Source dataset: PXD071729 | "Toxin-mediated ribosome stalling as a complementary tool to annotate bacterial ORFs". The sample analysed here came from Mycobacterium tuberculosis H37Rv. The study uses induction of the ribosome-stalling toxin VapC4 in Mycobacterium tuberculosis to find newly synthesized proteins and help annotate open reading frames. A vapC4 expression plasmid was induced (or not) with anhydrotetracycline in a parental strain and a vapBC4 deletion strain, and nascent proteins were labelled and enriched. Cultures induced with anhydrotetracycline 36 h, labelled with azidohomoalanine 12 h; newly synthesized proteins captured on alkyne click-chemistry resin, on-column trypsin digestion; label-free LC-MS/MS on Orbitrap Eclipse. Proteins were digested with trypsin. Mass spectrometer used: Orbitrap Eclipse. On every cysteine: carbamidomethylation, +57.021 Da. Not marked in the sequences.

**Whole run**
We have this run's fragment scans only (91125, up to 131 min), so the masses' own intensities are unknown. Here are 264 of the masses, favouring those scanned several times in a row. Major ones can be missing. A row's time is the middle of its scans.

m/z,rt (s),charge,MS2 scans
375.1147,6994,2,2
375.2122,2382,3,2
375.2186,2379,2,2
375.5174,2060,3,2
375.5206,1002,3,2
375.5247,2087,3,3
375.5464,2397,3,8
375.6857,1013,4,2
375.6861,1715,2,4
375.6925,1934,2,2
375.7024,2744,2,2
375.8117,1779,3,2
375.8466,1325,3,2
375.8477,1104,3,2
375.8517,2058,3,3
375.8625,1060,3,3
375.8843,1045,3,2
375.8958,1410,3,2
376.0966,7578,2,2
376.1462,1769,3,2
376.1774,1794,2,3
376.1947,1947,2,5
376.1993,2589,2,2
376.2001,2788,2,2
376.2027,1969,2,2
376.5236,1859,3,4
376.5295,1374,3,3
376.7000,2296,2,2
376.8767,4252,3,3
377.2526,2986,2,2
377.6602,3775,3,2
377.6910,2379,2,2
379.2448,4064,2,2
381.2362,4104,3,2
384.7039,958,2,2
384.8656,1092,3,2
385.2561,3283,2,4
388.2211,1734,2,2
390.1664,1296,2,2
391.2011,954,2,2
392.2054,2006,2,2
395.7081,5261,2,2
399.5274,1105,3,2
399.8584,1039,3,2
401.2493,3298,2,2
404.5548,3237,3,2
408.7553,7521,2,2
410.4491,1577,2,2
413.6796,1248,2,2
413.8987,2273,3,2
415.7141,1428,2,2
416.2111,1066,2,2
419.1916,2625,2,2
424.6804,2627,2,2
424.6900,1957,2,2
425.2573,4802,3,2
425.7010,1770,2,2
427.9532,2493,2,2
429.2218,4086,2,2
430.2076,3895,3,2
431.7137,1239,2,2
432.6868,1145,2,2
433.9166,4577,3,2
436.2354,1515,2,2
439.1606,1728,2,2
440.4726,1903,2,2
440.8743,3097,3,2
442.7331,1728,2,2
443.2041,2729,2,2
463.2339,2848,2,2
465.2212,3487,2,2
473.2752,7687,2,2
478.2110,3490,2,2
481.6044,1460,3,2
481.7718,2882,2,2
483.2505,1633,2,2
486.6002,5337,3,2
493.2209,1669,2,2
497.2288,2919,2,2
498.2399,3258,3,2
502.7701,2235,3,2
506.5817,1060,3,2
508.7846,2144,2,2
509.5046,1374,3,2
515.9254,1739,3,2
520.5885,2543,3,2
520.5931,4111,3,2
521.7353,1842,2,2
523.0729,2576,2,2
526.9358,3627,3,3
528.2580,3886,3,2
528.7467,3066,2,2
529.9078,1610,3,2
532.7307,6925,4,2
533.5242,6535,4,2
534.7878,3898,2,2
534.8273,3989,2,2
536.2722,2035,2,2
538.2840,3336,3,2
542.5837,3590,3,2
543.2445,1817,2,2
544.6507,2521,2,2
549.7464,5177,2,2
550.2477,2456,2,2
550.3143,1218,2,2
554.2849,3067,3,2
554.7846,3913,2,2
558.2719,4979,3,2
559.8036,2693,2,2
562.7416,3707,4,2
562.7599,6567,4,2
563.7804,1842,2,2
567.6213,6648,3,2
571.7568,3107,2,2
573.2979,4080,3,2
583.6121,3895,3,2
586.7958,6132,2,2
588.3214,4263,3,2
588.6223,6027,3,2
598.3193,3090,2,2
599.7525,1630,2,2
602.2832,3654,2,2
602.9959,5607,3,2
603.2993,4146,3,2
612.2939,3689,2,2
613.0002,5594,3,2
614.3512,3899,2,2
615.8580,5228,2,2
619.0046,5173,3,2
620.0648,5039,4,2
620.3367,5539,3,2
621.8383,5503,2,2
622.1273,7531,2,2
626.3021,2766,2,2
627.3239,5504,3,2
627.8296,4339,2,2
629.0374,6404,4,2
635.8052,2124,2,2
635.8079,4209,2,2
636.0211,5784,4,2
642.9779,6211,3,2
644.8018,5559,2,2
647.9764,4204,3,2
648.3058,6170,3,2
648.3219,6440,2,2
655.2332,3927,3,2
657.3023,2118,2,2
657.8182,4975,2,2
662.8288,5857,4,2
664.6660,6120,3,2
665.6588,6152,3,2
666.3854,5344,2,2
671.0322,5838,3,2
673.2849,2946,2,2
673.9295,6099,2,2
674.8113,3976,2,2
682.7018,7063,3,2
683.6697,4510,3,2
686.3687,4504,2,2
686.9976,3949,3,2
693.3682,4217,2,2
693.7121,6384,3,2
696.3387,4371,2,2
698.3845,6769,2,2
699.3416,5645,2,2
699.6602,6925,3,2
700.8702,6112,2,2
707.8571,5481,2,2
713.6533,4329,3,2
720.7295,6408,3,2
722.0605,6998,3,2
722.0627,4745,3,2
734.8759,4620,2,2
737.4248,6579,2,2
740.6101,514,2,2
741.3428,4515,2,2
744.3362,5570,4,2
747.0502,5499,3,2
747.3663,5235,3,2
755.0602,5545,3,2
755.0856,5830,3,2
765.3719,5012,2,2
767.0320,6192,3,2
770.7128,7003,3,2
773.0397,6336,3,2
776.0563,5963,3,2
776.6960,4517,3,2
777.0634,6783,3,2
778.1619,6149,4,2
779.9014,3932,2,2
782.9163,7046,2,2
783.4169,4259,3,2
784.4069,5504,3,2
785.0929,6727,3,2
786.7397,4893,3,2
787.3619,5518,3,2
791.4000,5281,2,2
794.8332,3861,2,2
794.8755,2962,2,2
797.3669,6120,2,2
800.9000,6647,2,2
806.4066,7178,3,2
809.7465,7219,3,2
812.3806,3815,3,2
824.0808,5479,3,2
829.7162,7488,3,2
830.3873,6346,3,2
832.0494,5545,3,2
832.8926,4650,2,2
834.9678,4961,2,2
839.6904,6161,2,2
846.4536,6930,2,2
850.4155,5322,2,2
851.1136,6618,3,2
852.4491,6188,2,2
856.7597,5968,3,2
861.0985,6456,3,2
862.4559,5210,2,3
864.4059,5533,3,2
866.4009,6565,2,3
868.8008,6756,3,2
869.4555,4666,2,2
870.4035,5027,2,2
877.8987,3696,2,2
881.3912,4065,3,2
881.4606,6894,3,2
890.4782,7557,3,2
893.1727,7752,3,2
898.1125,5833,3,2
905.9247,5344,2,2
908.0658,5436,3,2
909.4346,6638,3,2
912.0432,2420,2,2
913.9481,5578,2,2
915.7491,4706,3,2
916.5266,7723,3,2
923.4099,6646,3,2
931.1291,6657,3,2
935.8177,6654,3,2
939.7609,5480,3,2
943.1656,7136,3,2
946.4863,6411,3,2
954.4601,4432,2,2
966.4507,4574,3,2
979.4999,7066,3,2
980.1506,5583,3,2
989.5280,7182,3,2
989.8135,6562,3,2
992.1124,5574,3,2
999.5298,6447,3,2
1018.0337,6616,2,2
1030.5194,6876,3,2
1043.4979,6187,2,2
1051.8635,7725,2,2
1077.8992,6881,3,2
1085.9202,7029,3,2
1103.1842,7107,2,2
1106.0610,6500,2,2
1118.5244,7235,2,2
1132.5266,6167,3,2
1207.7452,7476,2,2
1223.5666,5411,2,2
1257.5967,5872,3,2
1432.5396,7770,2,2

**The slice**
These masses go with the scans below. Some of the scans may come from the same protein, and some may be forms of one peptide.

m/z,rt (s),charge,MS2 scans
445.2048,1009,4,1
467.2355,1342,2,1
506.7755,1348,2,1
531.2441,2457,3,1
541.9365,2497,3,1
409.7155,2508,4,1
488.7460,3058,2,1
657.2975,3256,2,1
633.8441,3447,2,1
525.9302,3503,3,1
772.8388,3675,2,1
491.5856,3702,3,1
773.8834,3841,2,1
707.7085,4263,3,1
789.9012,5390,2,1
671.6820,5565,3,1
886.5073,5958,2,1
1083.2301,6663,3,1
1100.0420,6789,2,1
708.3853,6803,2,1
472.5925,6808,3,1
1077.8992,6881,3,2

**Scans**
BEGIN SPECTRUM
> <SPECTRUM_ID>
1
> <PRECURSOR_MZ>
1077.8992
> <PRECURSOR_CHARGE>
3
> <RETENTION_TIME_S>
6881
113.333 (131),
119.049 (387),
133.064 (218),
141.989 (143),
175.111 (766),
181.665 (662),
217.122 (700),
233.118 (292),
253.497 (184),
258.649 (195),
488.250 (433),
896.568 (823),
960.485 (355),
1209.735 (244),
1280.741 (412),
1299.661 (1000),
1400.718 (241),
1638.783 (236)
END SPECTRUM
Best match: LRPALFVVPTDAPGFSYTPIEMELVSPER
Confidence: 60%
Lower-ranked matches: -
Protein: Acyl-CoA dehydrogenase FadE12 (fadE12, P9WQG3), if the peptide is right
Peak identities:
y4	488.250
b8	896.568
y8	960.485
b12	1280.741
y11	1299.661
y12	1400.718

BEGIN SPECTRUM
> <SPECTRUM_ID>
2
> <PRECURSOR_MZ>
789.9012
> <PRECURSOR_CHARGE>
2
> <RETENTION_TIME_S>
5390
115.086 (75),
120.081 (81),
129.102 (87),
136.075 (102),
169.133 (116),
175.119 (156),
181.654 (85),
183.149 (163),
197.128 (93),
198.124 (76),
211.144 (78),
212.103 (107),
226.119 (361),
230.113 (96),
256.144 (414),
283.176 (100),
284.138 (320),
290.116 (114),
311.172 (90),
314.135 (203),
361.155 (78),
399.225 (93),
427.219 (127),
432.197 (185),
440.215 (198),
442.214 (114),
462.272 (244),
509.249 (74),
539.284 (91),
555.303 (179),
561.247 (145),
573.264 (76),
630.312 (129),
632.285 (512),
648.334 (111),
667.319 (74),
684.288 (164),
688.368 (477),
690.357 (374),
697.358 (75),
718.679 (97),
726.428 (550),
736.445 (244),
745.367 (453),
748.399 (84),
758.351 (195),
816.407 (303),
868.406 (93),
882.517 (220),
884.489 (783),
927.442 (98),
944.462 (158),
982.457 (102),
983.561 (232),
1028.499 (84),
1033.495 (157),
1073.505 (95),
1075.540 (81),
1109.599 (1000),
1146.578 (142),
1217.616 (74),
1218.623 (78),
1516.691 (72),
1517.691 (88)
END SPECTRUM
Best match: GEPWPQPVPEPAFK
Confidence: 90%
Lower-ranked matches: -
Protein: ATP-dependent zinc metalloprotease FtsH (ftsH, P9WQN3)
Peak identities:
Imm-F	120.081
y1-H2O	129.102
y4	462.272
internal-PWPQ	509.249
y10^2	555.303
internal-PQPVPE	648.334
y6	688.368
y8	884.489
y10	1109.599
Likely interfering peptide: TDPIPVDQEDLAEQAIAECPR, 3+, precursor 789.71. Ions: y1 175.119, b3 314.135, b4 427.219, y4 561.247, y5 632.285, y6 745.367, y7 816.407, y8 944.462, y9 1073.505

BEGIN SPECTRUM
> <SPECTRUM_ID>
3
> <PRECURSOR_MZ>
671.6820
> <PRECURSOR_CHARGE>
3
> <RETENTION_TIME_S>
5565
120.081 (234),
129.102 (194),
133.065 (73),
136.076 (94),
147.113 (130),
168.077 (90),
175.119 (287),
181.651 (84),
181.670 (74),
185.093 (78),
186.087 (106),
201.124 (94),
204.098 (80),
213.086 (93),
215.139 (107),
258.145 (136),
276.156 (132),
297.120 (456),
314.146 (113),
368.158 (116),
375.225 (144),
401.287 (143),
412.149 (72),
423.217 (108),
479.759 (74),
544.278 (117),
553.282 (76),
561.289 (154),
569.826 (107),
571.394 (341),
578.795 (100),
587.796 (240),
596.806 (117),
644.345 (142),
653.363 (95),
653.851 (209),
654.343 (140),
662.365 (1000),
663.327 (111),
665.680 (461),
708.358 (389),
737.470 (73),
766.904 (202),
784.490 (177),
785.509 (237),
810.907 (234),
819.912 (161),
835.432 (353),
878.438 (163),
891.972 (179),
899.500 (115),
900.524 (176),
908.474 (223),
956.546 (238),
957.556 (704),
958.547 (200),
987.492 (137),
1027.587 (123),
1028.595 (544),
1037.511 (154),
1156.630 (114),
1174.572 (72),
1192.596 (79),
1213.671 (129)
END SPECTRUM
Best match: ETLHRPELESIFADVEK
Confidence: 99%
Lower-ranked matches: -
Protein: ATP-dependent zinc metalloprotease FtsH (ftsH, P9WQN3)
Peak identities:
Imm-F	120.081
y1-H2O	129.102
y1	147.113
b2-H2O	213.086
y2-H2O	258.145
y2	276.156
y3	375.225
b7-H2O^2	423.217
b8-H2O^2	479.759
b9-H2O^2	544.278
b9^2	553.282
y5	561.289
b10-H2O^2	587.796
b10^2	596.806
b11-H2O^2	644.345
p-H2O^3	665.680
y6	708.358
y13^2	766.904
b14-H2O^2	810.907
b14^2	819.912
y14^2	835.432
y15^2	891.972
y8	908.474
y9	1037.511
b10	1192.596

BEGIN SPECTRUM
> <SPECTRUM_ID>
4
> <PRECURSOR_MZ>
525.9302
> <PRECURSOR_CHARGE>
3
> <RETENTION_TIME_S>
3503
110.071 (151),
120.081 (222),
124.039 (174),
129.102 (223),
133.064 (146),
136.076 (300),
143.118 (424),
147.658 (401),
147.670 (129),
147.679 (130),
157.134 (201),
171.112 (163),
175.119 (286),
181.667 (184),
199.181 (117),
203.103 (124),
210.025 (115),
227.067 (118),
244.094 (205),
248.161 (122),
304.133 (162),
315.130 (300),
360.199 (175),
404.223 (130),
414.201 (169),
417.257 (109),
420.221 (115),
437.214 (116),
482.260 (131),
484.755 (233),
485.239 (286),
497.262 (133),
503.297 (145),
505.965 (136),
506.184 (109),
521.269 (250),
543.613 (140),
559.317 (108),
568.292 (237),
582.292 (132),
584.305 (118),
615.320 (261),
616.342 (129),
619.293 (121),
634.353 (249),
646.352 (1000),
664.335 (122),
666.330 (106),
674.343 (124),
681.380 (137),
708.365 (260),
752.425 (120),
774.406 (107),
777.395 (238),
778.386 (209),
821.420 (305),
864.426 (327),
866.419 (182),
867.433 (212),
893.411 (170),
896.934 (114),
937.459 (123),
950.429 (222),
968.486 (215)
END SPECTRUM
Best match: AVDQAVQSMGGNGLTK
Confidence: 99%
Lower-ranked matches: -
Protein: Acyl-CoA dehydrogenase FadE12 (fadE12, P9WQG3)
Peak identities:
y1-H2O	129.102
a2	143.118
b2	171.112
y2	248.161
internal-DQA	315.130
b4	414.201
b5	485.239
b6	584.305
y7	646.352
y8	777.395
y9	864.426

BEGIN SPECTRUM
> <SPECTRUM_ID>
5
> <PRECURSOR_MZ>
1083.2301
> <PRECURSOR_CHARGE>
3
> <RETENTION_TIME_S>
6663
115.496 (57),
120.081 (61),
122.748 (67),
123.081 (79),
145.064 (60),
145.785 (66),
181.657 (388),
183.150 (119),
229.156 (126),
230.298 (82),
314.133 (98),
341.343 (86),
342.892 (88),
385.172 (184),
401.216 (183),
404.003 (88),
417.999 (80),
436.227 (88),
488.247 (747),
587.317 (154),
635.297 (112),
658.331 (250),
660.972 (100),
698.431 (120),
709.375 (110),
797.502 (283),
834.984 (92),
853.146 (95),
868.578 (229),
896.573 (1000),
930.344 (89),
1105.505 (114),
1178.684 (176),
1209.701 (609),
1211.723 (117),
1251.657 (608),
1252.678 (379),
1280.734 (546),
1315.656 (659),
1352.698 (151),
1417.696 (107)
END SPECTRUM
Best match: LRPALFVVPTDAPGFSYTPIEM[+15.9949]ELVSPER
Confidence: 90%
Lower-ranked matches: -
Protein: Acyl-CoA dehydrogenase FadE12 (fadE12, P9WQG3)
Peak identities:
Imm-F	120.081
internal-PTD	314.133
internal-PTDA	385.172
y3	401.216
y4	488.247
y5	587.317
y11^2	658.331
b6	698.431
b7	797.502
a8	868.578
b8	896.573
b11	1209.701
y11-CH4SO	1251.657
b12	1280.734
y11	1315.656
y12-CH4SO	1352.698

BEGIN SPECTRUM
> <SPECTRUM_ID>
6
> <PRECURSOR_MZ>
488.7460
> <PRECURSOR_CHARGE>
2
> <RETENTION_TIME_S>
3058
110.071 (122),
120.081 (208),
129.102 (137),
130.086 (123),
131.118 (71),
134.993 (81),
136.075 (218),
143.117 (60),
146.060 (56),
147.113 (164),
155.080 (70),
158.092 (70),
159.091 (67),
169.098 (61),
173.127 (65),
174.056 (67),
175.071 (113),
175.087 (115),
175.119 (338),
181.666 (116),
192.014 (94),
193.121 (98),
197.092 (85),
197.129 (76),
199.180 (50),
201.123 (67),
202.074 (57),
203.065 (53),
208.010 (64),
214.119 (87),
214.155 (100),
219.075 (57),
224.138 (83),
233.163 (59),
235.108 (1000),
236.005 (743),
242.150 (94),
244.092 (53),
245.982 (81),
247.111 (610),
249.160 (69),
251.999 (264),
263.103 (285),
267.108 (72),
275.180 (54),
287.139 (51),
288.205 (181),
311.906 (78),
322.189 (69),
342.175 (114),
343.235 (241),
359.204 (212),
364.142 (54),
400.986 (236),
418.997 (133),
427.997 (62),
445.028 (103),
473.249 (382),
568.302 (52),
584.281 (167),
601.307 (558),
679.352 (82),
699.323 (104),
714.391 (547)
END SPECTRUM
Best match: DFLQNPSR
Confidence: 99%
Lower-ranked matches: -
Protein: ATP-dependent zinc metalloprotease FtsH (ftsH, P9WQN3)
Peak identities:
Imm-F	120.081
y1-NH3	158.092
y1	175.119
a2	235.108
b2	263.103
y3-NH3	342.175
y3	359.204
y4	473.249
y5-NH3	584.281
y5	601.307
y6	714.391

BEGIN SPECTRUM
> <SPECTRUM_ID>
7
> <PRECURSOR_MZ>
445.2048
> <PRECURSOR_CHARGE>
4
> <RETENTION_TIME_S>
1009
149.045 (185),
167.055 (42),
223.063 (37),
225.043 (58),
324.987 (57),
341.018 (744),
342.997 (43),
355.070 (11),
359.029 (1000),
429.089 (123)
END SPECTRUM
Best match: SDAGQTGHGANGSPAGTHR
Confidence: 60%
Lower-ranked matches: -
Protein: ATP-dependent zinc metalloprotease FtsH (ftsH, P9WQN3), if the peptide is right
Peak identities: nothing assigned

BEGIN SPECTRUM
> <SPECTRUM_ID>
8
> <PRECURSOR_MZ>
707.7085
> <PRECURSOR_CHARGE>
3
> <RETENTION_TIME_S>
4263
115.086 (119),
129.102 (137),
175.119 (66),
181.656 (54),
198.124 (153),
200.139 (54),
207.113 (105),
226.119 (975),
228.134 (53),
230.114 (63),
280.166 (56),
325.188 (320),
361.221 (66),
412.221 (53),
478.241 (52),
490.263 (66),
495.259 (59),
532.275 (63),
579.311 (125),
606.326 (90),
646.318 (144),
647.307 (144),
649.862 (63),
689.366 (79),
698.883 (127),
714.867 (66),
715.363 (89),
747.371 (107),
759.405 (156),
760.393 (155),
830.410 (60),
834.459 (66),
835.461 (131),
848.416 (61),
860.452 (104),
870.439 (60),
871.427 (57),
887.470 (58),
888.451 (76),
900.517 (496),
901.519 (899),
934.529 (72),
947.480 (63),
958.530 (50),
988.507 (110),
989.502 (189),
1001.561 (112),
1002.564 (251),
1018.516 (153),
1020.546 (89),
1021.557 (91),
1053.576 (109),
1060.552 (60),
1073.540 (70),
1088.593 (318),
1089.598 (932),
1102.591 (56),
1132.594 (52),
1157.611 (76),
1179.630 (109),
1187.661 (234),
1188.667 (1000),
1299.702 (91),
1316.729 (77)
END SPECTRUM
Best match: GYKPVDTSVAITQINGDNVK picked at isotope +2
Confidence: 85%
Lower-ranked matches: -
Protein: ATP-dependent zinc metalloprotease FtsH (ftsH, P9WQN3)
Peak identities:
y1-H2O	129.102
y5	532.275
y6	646.318
y7	759.405
b8-H2O	830.410
b8	848.416
y8-NH3	870.439
b17-H2O^2	871.427
y8	887.470
b9	947.480
y9	988.507
y9 M+1	989.502
b10	1018.516

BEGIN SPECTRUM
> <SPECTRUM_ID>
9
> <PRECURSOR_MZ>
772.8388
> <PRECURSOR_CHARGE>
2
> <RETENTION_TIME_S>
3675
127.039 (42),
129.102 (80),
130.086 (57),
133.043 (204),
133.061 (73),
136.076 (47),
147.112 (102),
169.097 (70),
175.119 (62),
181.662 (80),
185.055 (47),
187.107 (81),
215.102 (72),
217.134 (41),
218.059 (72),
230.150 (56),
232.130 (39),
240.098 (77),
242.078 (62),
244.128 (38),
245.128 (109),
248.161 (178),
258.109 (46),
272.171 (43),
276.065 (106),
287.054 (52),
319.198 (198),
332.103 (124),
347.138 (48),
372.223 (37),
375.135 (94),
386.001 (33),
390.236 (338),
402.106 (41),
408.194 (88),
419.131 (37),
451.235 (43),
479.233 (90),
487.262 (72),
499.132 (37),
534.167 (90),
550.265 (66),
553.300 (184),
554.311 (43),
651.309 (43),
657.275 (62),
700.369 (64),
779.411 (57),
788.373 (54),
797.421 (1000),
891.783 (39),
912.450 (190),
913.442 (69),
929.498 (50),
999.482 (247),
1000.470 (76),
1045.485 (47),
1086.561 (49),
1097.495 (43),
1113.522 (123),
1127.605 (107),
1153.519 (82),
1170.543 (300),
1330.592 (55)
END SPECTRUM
Best match: VDCGNSDPFYAATK
Confidence: 99%
Lower-ranked matches: -
Protein: Acyl-CoA:diacylglycerol acyltransferase (Rv0774c, I6Y8R4)
Peak identities:
y1-H2O	129.102
y1-NH3	130.086
Imm-C(cam)	133.043
Imm-Y	136.076
y1	147.112
a2	187.107
b2	215.102
internal-PF-CO	217.134
internal-CG	218.059
y2-H2O	230.150
internal-AAT	244.128
internal-PF	245.128
y2	248.161
internal-DC	276.065
y3	319.198
internal-CGN	332.103
a3	347.138
y4-H2O	372.223
b3	375.135
y4	390.236
internal-PFY	408.194
internal-PFYA	479.233
internal-PFYAA	550.265
y5	553.300
y12-NH3^2	657.275
y6	700.369
y7-H2O	779.411
y7	797.421
y8	912.450
y9	999.482
y10	1113.522
y11-NH3	1153.519
y11	1170.543

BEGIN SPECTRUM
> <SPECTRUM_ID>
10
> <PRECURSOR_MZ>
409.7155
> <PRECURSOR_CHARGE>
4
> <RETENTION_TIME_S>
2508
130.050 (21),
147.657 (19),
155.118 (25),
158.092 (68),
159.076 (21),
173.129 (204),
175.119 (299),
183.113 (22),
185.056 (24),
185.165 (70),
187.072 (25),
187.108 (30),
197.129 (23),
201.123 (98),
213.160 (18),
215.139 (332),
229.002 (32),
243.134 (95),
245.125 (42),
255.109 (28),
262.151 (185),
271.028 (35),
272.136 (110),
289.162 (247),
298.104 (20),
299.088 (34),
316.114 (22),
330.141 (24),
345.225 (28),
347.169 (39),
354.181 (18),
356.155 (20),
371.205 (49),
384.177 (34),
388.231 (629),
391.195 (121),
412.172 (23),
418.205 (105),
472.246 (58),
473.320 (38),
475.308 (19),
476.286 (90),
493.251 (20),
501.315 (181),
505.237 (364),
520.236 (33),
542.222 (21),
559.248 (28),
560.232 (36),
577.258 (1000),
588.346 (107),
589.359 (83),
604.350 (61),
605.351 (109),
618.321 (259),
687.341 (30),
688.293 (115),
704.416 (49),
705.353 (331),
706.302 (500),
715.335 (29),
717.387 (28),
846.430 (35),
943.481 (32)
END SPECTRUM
Best match: TGGHAVAVPEEDKGLR
Confidence: 90%
Lower-ranked matches: -
Protein: ATP-dependent zinc metalloprotease FtsH (ftsH, P9WQN3)
Peak identities:
y1-NH3	158.092
b2	159.076
y1	175.119
y3	345.225
y8^2	472.246
y4	473.320
y5	588.346
y6	717.387
y7	846.430
y8	943.481

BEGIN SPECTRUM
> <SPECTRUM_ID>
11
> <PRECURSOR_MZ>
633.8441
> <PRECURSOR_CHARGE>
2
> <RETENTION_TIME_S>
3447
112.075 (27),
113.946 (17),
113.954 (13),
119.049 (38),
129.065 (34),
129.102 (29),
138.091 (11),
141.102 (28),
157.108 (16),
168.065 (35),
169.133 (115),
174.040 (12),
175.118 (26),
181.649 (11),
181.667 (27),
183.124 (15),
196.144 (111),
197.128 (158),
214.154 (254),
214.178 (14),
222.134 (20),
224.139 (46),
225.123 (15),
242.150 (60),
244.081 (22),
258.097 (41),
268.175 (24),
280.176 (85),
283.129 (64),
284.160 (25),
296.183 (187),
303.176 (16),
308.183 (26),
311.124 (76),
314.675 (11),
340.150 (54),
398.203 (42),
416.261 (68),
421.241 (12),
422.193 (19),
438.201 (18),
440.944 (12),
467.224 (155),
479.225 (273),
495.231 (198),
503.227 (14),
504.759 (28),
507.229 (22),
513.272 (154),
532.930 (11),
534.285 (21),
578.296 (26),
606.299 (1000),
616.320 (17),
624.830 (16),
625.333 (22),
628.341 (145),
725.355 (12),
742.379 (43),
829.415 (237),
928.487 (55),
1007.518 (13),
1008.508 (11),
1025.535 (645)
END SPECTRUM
Best match: QIPVSNPDLAGR
Confidence: 99%
Lower-ranked matches: -
Protein: ATP-dependent zinc metalloprotease FtsH (ftsH, P9WQN3)
Peak identities:
y1-H2O	157.108
y1	175.118
a2	214.154
b2-H2O	224.139
b2-NH3	225.123
b2	242.150
internal-PVS	284.160
y3	303.176
y6^2	314.675
internal-PVSN	398.203
y4	416.261
b4-NH3	421.241
y10-NH3^2	504.759
y10^2	513.272
p-NH3^2	625.333
y6	628.341
y7-NH3	725.355
y7	742.379
y8	829.415
y9	928.487
y10-H2O	1007.518
y10-NH3	1008.508
y10	1025.535

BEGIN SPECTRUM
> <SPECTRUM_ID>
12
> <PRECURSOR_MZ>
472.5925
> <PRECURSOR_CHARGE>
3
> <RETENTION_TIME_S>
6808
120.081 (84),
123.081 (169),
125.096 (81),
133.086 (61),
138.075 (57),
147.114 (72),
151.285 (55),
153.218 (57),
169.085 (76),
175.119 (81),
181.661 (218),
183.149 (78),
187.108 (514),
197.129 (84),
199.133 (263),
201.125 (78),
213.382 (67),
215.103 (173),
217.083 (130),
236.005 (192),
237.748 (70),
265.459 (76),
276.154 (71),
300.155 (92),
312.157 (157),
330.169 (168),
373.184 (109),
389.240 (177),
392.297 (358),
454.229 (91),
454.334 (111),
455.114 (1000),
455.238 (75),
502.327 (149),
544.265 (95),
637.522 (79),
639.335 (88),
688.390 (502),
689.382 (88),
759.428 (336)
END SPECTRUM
Best match: DVLDTLAGELLEK
Confidence: 99%
Lower-ranked matches: -
Protein: ATP-dependent zinc metalloprotease FtsH (ftsH, P9WQN3)
Peak identities:
y1	147.114
a2	187.108
b2	215.103
y2	276.154
internal-GEL	300.155
internal-LDT-H2O	312.157
internal-LDT	330.169
y3	389.240
y4	502.327
b5	544.265
b6-H2O	639.335
y6	688.390
y7	759.428

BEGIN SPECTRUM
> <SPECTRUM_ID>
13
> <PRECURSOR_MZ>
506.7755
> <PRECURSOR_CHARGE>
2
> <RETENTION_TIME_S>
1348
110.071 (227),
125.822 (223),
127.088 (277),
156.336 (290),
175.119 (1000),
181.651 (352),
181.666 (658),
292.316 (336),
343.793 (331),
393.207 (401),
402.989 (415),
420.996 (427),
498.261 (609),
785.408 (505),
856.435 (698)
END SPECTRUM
Best match: not identified

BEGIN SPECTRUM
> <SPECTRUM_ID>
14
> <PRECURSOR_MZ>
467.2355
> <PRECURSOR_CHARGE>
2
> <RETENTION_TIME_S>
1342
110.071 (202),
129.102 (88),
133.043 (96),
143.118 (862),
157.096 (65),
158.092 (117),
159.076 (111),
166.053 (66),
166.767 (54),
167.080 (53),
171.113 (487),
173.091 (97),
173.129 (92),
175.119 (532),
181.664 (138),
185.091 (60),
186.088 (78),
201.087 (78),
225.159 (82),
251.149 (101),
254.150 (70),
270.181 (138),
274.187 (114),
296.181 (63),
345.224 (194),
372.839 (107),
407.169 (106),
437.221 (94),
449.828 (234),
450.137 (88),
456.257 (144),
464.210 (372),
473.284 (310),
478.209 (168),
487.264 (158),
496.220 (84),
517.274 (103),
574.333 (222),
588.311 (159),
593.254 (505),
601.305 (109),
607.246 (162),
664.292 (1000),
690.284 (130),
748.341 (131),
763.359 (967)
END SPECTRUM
Best match: AVVAESSDR
Confidence: 98%
Lower-ranked matches: -
Protein: Probable oxidoreductase (Rv3777, P72043)
Peak identities:
a2	143.118
y1-NH3	158.092
b2	171.113
internal-AE-CO	173.091
y1	175.119
internal-AE	201.087
b3	270.181
y4	464.210
y5	593.254
y6	664.292
y7	763.359

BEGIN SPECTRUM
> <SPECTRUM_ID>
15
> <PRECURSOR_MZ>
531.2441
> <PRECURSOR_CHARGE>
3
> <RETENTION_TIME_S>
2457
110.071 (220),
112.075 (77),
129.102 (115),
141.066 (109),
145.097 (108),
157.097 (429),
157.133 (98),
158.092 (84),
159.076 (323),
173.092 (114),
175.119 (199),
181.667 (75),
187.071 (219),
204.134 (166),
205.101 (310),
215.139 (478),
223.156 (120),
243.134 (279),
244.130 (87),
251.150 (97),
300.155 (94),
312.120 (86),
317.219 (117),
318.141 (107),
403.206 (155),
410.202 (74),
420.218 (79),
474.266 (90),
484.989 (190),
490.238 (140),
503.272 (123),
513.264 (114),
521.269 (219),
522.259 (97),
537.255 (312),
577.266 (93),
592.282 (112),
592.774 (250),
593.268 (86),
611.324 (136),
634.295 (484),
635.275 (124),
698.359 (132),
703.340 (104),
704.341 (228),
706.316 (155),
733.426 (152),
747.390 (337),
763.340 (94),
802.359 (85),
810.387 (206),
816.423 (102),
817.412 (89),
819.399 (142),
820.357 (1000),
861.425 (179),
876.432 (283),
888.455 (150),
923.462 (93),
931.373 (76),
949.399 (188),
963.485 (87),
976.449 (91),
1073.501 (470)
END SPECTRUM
Best match: TMGTQPDYSHEVAR
Confidence: 98%
Lower-ranked matches: -
Protein: ATP-dependent zinc metalloprotease FtsH (ftsH, P9WQN3)
Peak identities:
Imm-H	110.071
y1-NH3	158.092
y1	175.119
a2	205.101
internal-EVA	300.155
y4	474.266
y9^2	537.255
y10-H2O^2	592.282
y10-NH3^2	592.774
y5	611.324
y6	698.359
y7	861.425
y8	976.449
y9	1073.501

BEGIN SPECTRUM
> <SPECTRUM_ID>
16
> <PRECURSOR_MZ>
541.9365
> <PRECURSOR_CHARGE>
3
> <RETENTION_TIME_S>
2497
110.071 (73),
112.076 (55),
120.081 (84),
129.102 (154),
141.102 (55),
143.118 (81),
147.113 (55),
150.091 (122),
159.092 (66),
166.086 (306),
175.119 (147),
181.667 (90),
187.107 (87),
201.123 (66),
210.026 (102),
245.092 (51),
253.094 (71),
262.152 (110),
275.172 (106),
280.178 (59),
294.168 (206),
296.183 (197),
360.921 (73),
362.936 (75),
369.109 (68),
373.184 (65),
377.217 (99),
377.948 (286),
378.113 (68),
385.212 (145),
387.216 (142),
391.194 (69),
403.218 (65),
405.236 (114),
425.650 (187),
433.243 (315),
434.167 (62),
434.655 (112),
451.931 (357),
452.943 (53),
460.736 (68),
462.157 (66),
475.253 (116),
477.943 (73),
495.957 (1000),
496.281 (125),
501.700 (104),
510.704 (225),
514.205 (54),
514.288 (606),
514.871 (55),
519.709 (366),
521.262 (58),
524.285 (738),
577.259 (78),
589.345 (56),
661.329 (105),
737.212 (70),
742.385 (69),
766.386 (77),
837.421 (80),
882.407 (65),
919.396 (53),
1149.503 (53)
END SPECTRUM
Best match: KHEHTSELWAEAGK picked at isotope +1
Confidence: 60%
Lower-ranked matches: -
Protein: Acyl-CoA dehydrogenase FadE12 (fadE12, P9WQG3), if the peptide is right
Peak identities:
Imm-H	110.071
y1-H2O	129.102
y1	147.113
Imm-W	159.092
y2-NH3	187.107
y3	275.172
y5	475.253
y6	661.329

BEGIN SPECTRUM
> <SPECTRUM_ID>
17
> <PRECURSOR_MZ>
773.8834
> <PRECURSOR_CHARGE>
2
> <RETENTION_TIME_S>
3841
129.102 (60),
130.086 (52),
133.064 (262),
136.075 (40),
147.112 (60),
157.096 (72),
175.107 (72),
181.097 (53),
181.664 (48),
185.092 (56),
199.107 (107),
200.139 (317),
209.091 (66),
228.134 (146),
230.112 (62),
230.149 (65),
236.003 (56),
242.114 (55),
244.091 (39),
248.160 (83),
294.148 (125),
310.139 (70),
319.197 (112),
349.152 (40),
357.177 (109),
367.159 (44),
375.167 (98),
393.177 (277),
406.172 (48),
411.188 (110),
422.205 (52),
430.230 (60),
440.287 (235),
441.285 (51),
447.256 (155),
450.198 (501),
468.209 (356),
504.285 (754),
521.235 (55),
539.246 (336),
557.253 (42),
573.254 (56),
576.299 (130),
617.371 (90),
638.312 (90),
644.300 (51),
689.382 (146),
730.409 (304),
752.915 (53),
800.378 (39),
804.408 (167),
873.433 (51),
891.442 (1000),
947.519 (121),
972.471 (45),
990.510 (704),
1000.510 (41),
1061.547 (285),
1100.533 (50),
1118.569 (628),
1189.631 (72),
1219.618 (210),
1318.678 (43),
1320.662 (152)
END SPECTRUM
Best match: EPTTGAVSDIEQATK
Confidence: 99%
Lower-ranked matches: -
Protein: ATP-dependent zinc metalloprotease FtsH (ftsH, P9WQN3)
Peak identities:
y1-H2O	129.102
y1-NH3	130.086
y1	147.112
a2	199.107
b2-H2O	209.091
internal-TGA	230.112
y2-H2O	230.149
y2	248.160
b3-H2O	310.139
y3	319.197
b4-H2O	411.188
y4-NH3	430.230
y4	447.256
b5-H2O	468.209
b6-H2O	539.246
b6	557.253
y5	576.299
b7-H2O	638.312
y6	689.382
y7	804.408
y8-H2O	873.433
y8	891.442
y9	990.510
y10	1061.547
y11	1118.569
y12	1219.618
y13	1320.662
Likely interfering peptide: NIENQSSGVIPIM[+15.9949]K, 2+, precursor 773.40. Ions: b2 228.134, y2 294.148, b3 357.177, y4 504.285, y5 617.371, y9 947.519, y11 1189.631

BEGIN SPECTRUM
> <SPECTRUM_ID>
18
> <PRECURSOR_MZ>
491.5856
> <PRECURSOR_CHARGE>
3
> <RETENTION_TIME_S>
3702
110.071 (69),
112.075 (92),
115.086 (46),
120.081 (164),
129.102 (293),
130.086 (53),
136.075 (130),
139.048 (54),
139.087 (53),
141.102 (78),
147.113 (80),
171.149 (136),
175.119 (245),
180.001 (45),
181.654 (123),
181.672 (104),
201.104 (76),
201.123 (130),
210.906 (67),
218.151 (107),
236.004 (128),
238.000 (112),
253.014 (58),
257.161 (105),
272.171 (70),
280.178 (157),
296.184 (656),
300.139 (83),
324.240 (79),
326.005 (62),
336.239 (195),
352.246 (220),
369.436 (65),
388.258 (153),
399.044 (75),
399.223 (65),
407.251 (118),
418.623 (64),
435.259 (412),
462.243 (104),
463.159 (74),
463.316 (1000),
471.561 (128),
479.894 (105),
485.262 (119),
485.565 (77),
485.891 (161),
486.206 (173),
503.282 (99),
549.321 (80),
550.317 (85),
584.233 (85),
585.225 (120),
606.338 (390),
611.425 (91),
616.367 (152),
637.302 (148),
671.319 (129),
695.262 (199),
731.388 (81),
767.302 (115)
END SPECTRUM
Best match: GKPMAADADLDGLAK
Confidence: 90%
Lower-ranked matches: -
Protein: ATP-dependent zinc metalloprotease FtsH (ftsH, P9WQN3)
Peak identities:
y1-H2O	129.102
y1-NH3	130.086
y1	147.113
y2-NH3	201.123
y2	218.151
y4	388.258
b5	485.262
y5	503.282
y6	616.367
b7	671.319
y7	731.388

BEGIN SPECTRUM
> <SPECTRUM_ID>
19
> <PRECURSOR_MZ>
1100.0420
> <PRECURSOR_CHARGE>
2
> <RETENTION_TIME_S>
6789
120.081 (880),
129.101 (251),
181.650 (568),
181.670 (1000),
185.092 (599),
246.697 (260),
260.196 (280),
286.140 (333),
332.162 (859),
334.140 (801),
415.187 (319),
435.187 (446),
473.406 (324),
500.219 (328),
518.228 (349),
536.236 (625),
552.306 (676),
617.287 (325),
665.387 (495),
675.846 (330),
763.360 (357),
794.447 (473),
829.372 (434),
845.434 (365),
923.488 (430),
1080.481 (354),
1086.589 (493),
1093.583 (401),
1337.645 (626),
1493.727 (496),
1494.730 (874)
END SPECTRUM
Best match: TTFADVAGVDEAVEELYEIK
Confidence: 90%
Lower-ranked matches: -
Protein: ATP-dependent zinc metalloprotease FtsH (ftsH, P9WQN3)
Peak identities:
Imm-F	120.081
y1-H2O	129.101
b2-H2O	185.092
y2	260.196
internal-ADV	286.140
b3-H2O	332.162
internal-FAD	334.140
internal-TFAD	435.187
b5-H2O	518.228
b5	536.236
y4	552.306
b6-H2O	617.287
y5	665.387
b8	763.360
y7	923.488
y9	1093.583
y11	1337.645
y13	1493.727
y13 M+1	1494.730

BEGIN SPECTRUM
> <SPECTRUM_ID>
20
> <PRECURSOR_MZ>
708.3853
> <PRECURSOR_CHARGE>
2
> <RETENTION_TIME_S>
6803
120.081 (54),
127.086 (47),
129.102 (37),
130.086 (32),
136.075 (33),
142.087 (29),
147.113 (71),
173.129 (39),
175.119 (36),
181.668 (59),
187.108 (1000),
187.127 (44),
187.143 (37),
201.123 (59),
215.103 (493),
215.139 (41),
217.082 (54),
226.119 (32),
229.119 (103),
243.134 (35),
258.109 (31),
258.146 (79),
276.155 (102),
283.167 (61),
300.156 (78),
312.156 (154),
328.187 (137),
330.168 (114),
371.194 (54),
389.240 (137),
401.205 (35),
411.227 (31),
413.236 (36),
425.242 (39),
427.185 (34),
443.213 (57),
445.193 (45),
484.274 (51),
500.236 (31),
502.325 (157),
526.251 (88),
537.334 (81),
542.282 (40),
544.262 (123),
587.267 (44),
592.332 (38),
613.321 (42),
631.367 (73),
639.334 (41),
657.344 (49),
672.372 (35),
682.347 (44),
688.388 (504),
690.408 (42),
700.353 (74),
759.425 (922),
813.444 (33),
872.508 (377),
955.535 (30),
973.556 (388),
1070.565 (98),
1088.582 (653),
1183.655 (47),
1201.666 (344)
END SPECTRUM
Same neutral mass as scan 12, in a different charge state and at about the same time. Shared peaks include that scan's b2, b5, y1, y2, y3, y4, y6 and y7.
Best match: DVLDTLAGELLEK
Confidence: 99%
Lower-ranked matches: -
Protein: ATP-dependent zinc metalloprotease FtsH (ftsH, P9WQN3)
Peak identities:
y1-H2O	129.102
y1-NH3	130.086
y1	147.113
a2	187.108
internal-TL-CO	187.143
internal-LD-CO	201.123
b2	215.103
internal-TL	215.139
internal-DT	217.082
internal-LD	229.119
internal-EL	243.134
internal-AGE	258.109
y2-H2O	258.146
y2	276.155
internal-GEL	300.156
internal-LDT-H2O	312.156
b3	328.187
internal-LDT	330.168
internal-LAGE	371.194
y3	389.240
internal-DTLA	401.205
internal-GELL	413.236
b4	443.213
y4	502.325
b5-H2O	526.251
b5	544.262
y11-H2O^2	592.332
y5	631.367
b6-H2O	639.334
b6	657.344
y6	688.388
y7	759.425
y8	872.508
y9	973.556
y10-H2O	1070.565
y10	1088.582
y11-H2O	1183.655
y11	1201.666

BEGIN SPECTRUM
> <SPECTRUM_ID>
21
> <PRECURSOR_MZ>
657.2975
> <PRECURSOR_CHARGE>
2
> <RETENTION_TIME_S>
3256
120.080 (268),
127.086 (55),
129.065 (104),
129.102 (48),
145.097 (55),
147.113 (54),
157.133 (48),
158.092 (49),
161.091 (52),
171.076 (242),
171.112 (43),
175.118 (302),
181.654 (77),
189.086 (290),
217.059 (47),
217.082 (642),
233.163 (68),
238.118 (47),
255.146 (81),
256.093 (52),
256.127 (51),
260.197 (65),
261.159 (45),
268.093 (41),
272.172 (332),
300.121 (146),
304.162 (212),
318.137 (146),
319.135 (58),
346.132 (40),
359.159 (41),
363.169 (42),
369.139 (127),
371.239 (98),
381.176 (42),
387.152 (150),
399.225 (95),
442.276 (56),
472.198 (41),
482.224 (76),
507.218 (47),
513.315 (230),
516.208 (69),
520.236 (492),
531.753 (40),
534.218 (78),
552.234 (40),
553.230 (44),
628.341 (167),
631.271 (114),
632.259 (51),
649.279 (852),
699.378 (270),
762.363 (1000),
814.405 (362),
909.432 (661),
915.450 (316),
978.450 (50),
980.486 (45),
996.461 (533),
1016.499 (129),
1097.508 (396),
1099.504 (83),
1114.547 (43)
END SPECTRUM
Best match: TDTSFIESEER
Confidence: 99%
Lower-ranked matches: -
Protein: Acyl-CoA dehydrogenase FadE12 (fadE12, P9WQG3)
Peak identities:
Imm-F	120.080
y1-NH3	158.092
y1	175.118
a2	189.086
b2	217.082
internal-FI-CO	233.163
internal-FI	261.159
b3-H2O	300.121
y2	304.162
b4-H2O	387.152
y4	520.236
b5-H2O	534.218
b5	552.234
y5-H2O	631.271
y5	649.279
y6	762.363
y7	909.432
y8-H2O	978.450
y8	996.461
y9	1097.508

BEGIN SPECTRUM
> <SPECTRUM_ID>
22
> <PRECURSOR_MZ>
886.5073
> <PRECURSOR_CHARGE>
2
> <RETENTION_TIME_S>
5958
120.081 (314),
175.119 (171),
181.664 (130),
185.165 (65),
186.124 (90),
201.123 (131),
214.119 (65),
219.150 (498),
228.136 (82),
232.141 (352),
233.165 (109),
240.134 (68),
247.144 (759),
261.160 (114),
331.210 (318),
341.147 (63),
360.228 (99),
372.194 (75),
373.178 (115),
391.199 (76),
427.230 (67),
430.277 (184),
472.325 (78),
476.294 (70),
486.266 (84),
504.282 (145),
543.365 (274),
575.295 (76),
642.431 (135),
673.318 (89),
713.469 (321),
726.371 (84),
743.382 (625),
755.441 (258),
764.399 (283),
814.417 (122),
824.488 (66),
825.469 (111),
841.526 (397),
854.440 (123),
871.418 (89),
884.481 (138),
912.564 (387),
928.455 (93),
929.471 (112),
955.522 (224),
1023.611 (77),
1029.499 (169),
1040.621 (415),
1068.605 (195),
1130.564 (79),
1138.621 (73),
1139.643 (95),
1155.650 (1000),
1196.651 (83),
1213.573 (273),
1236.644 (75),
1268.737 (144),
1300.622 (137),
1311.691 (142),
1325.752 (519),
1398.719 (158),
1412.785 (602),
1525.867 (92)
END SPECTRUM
Best match: VFISGIDQAQAVLVVGR
Confidence: 99%
Lower-ranked matches: -
Protein: Acyl-CoA dehydrogenase FadE12 (fadE12, P9WQG3)
Peak identities:
Imm-F	120.081
y1	175.119
internal-IS	201.123
a2	219.150
y2	232.141
internal-FI-CO	233.165
b2	247.144
internal-FI	261.160
y3	331.210
b3	360.228
y4	430.277
b5	504.282
y5	543.365
y6	642.431
y7	713.469
y8	841.526
y9	912.564
y10	1040.621
y11-NH3	1138.621
y11	1155.650
y12	1268.737
y13	1325.752
y14	1412.785
y15	1525.867
Likely interfering peptide: AGVFSDGALAEPADLIAR, 2+, precursor 886.96. Ions: b3 228.136, y4 472.325, y7 755.441, y8 884.481, y9 955.522, y10 1068.605, y11 1139.643, y13 1311.691, y14 1398.719

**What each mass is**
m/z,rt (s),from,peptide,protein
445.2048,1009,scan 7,SDAGQTGHGANGSPAGTHR (uncertain),"ftsH, if the peptide is right"
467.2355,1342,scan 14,AVVAESSDR,Probable oxidoreductase (P72043)
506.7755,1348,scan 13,not assigned,-
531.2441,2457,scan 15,TMGTQPDYSHEVAR,ftsH
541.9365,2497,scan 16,KHEHTSELWAEAGK picked at isotope +1 (uncertain),"fadE12, if the peptide is right"
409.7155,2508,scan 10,TGGHAVAVPEEDKGLR,ftsH
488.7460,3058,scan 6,DFLQNPSR,ftsH
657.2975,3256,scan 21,TDTSFIESEER,fadE12
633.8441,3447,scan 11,QIPVSNPDLAGR,ftsH
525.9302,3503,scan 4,AVDQAVQSMGGNGLTK,fadE12
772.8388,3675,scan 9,VDCGNSDPFYAATK,Acyl-CoA:diacylglycerol acyltransferase (I6Y8R4)
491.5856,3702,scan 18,GKPMAADADLDGLAK,ftsH
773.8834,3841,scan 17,EPTTGAVSDIEQATK,ftsH
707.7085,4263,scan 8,GYKPVDTSVAITQINGDNVK picked at isotope +2,ftsH
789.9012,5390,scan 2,GEPWPQPVPEPAFK,ftsH
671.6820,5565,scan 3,ETLHRPELESIFADVEK,ftsH
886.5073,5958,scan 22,VFISGIDQAQAVLVVGR,fadE12
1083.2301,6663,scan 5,LRPALFVVPTDAPGFSYTPIEM[+15.9949]ELVSPER,fadE12
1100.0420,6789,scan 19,TTFADVAGVDEAVEELYEIK,ftsH
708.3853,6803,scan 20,DVLDTLAGELLEK,ftsH
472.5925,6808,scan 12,DVLDTLAGELLEK,ftsH
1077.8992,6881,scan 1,LRPALFVVPTDAPGFSYTPIEMELVSPER (uncertain),"fadE12, if the peptide is right"

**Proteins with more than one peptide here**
- Scans 2, 3, 6, 8, 10, 11, 12, 15, 17, 18, 19 and 20: 11 peptides of ATP-dependent zinc metalloprotease FtsH (ftsH, P9WQN3). These scans cover residues 32-51, 160-187, 327-338, 348-362, 453-468, 493-507, 539-552, 578-607 and 639-652 of its 760 residues. Scan 7 may belong here too.
- Scans 4, 5, 21 and 22: 4 peptides of Acyl-CoA dehydrogenase FadE12 (fadE12, P9WQG3). These scans cover residues 2-12, 157-173, 182-210 and 334-349 of its 388 residues. Scans 1 and 16 may belong here too.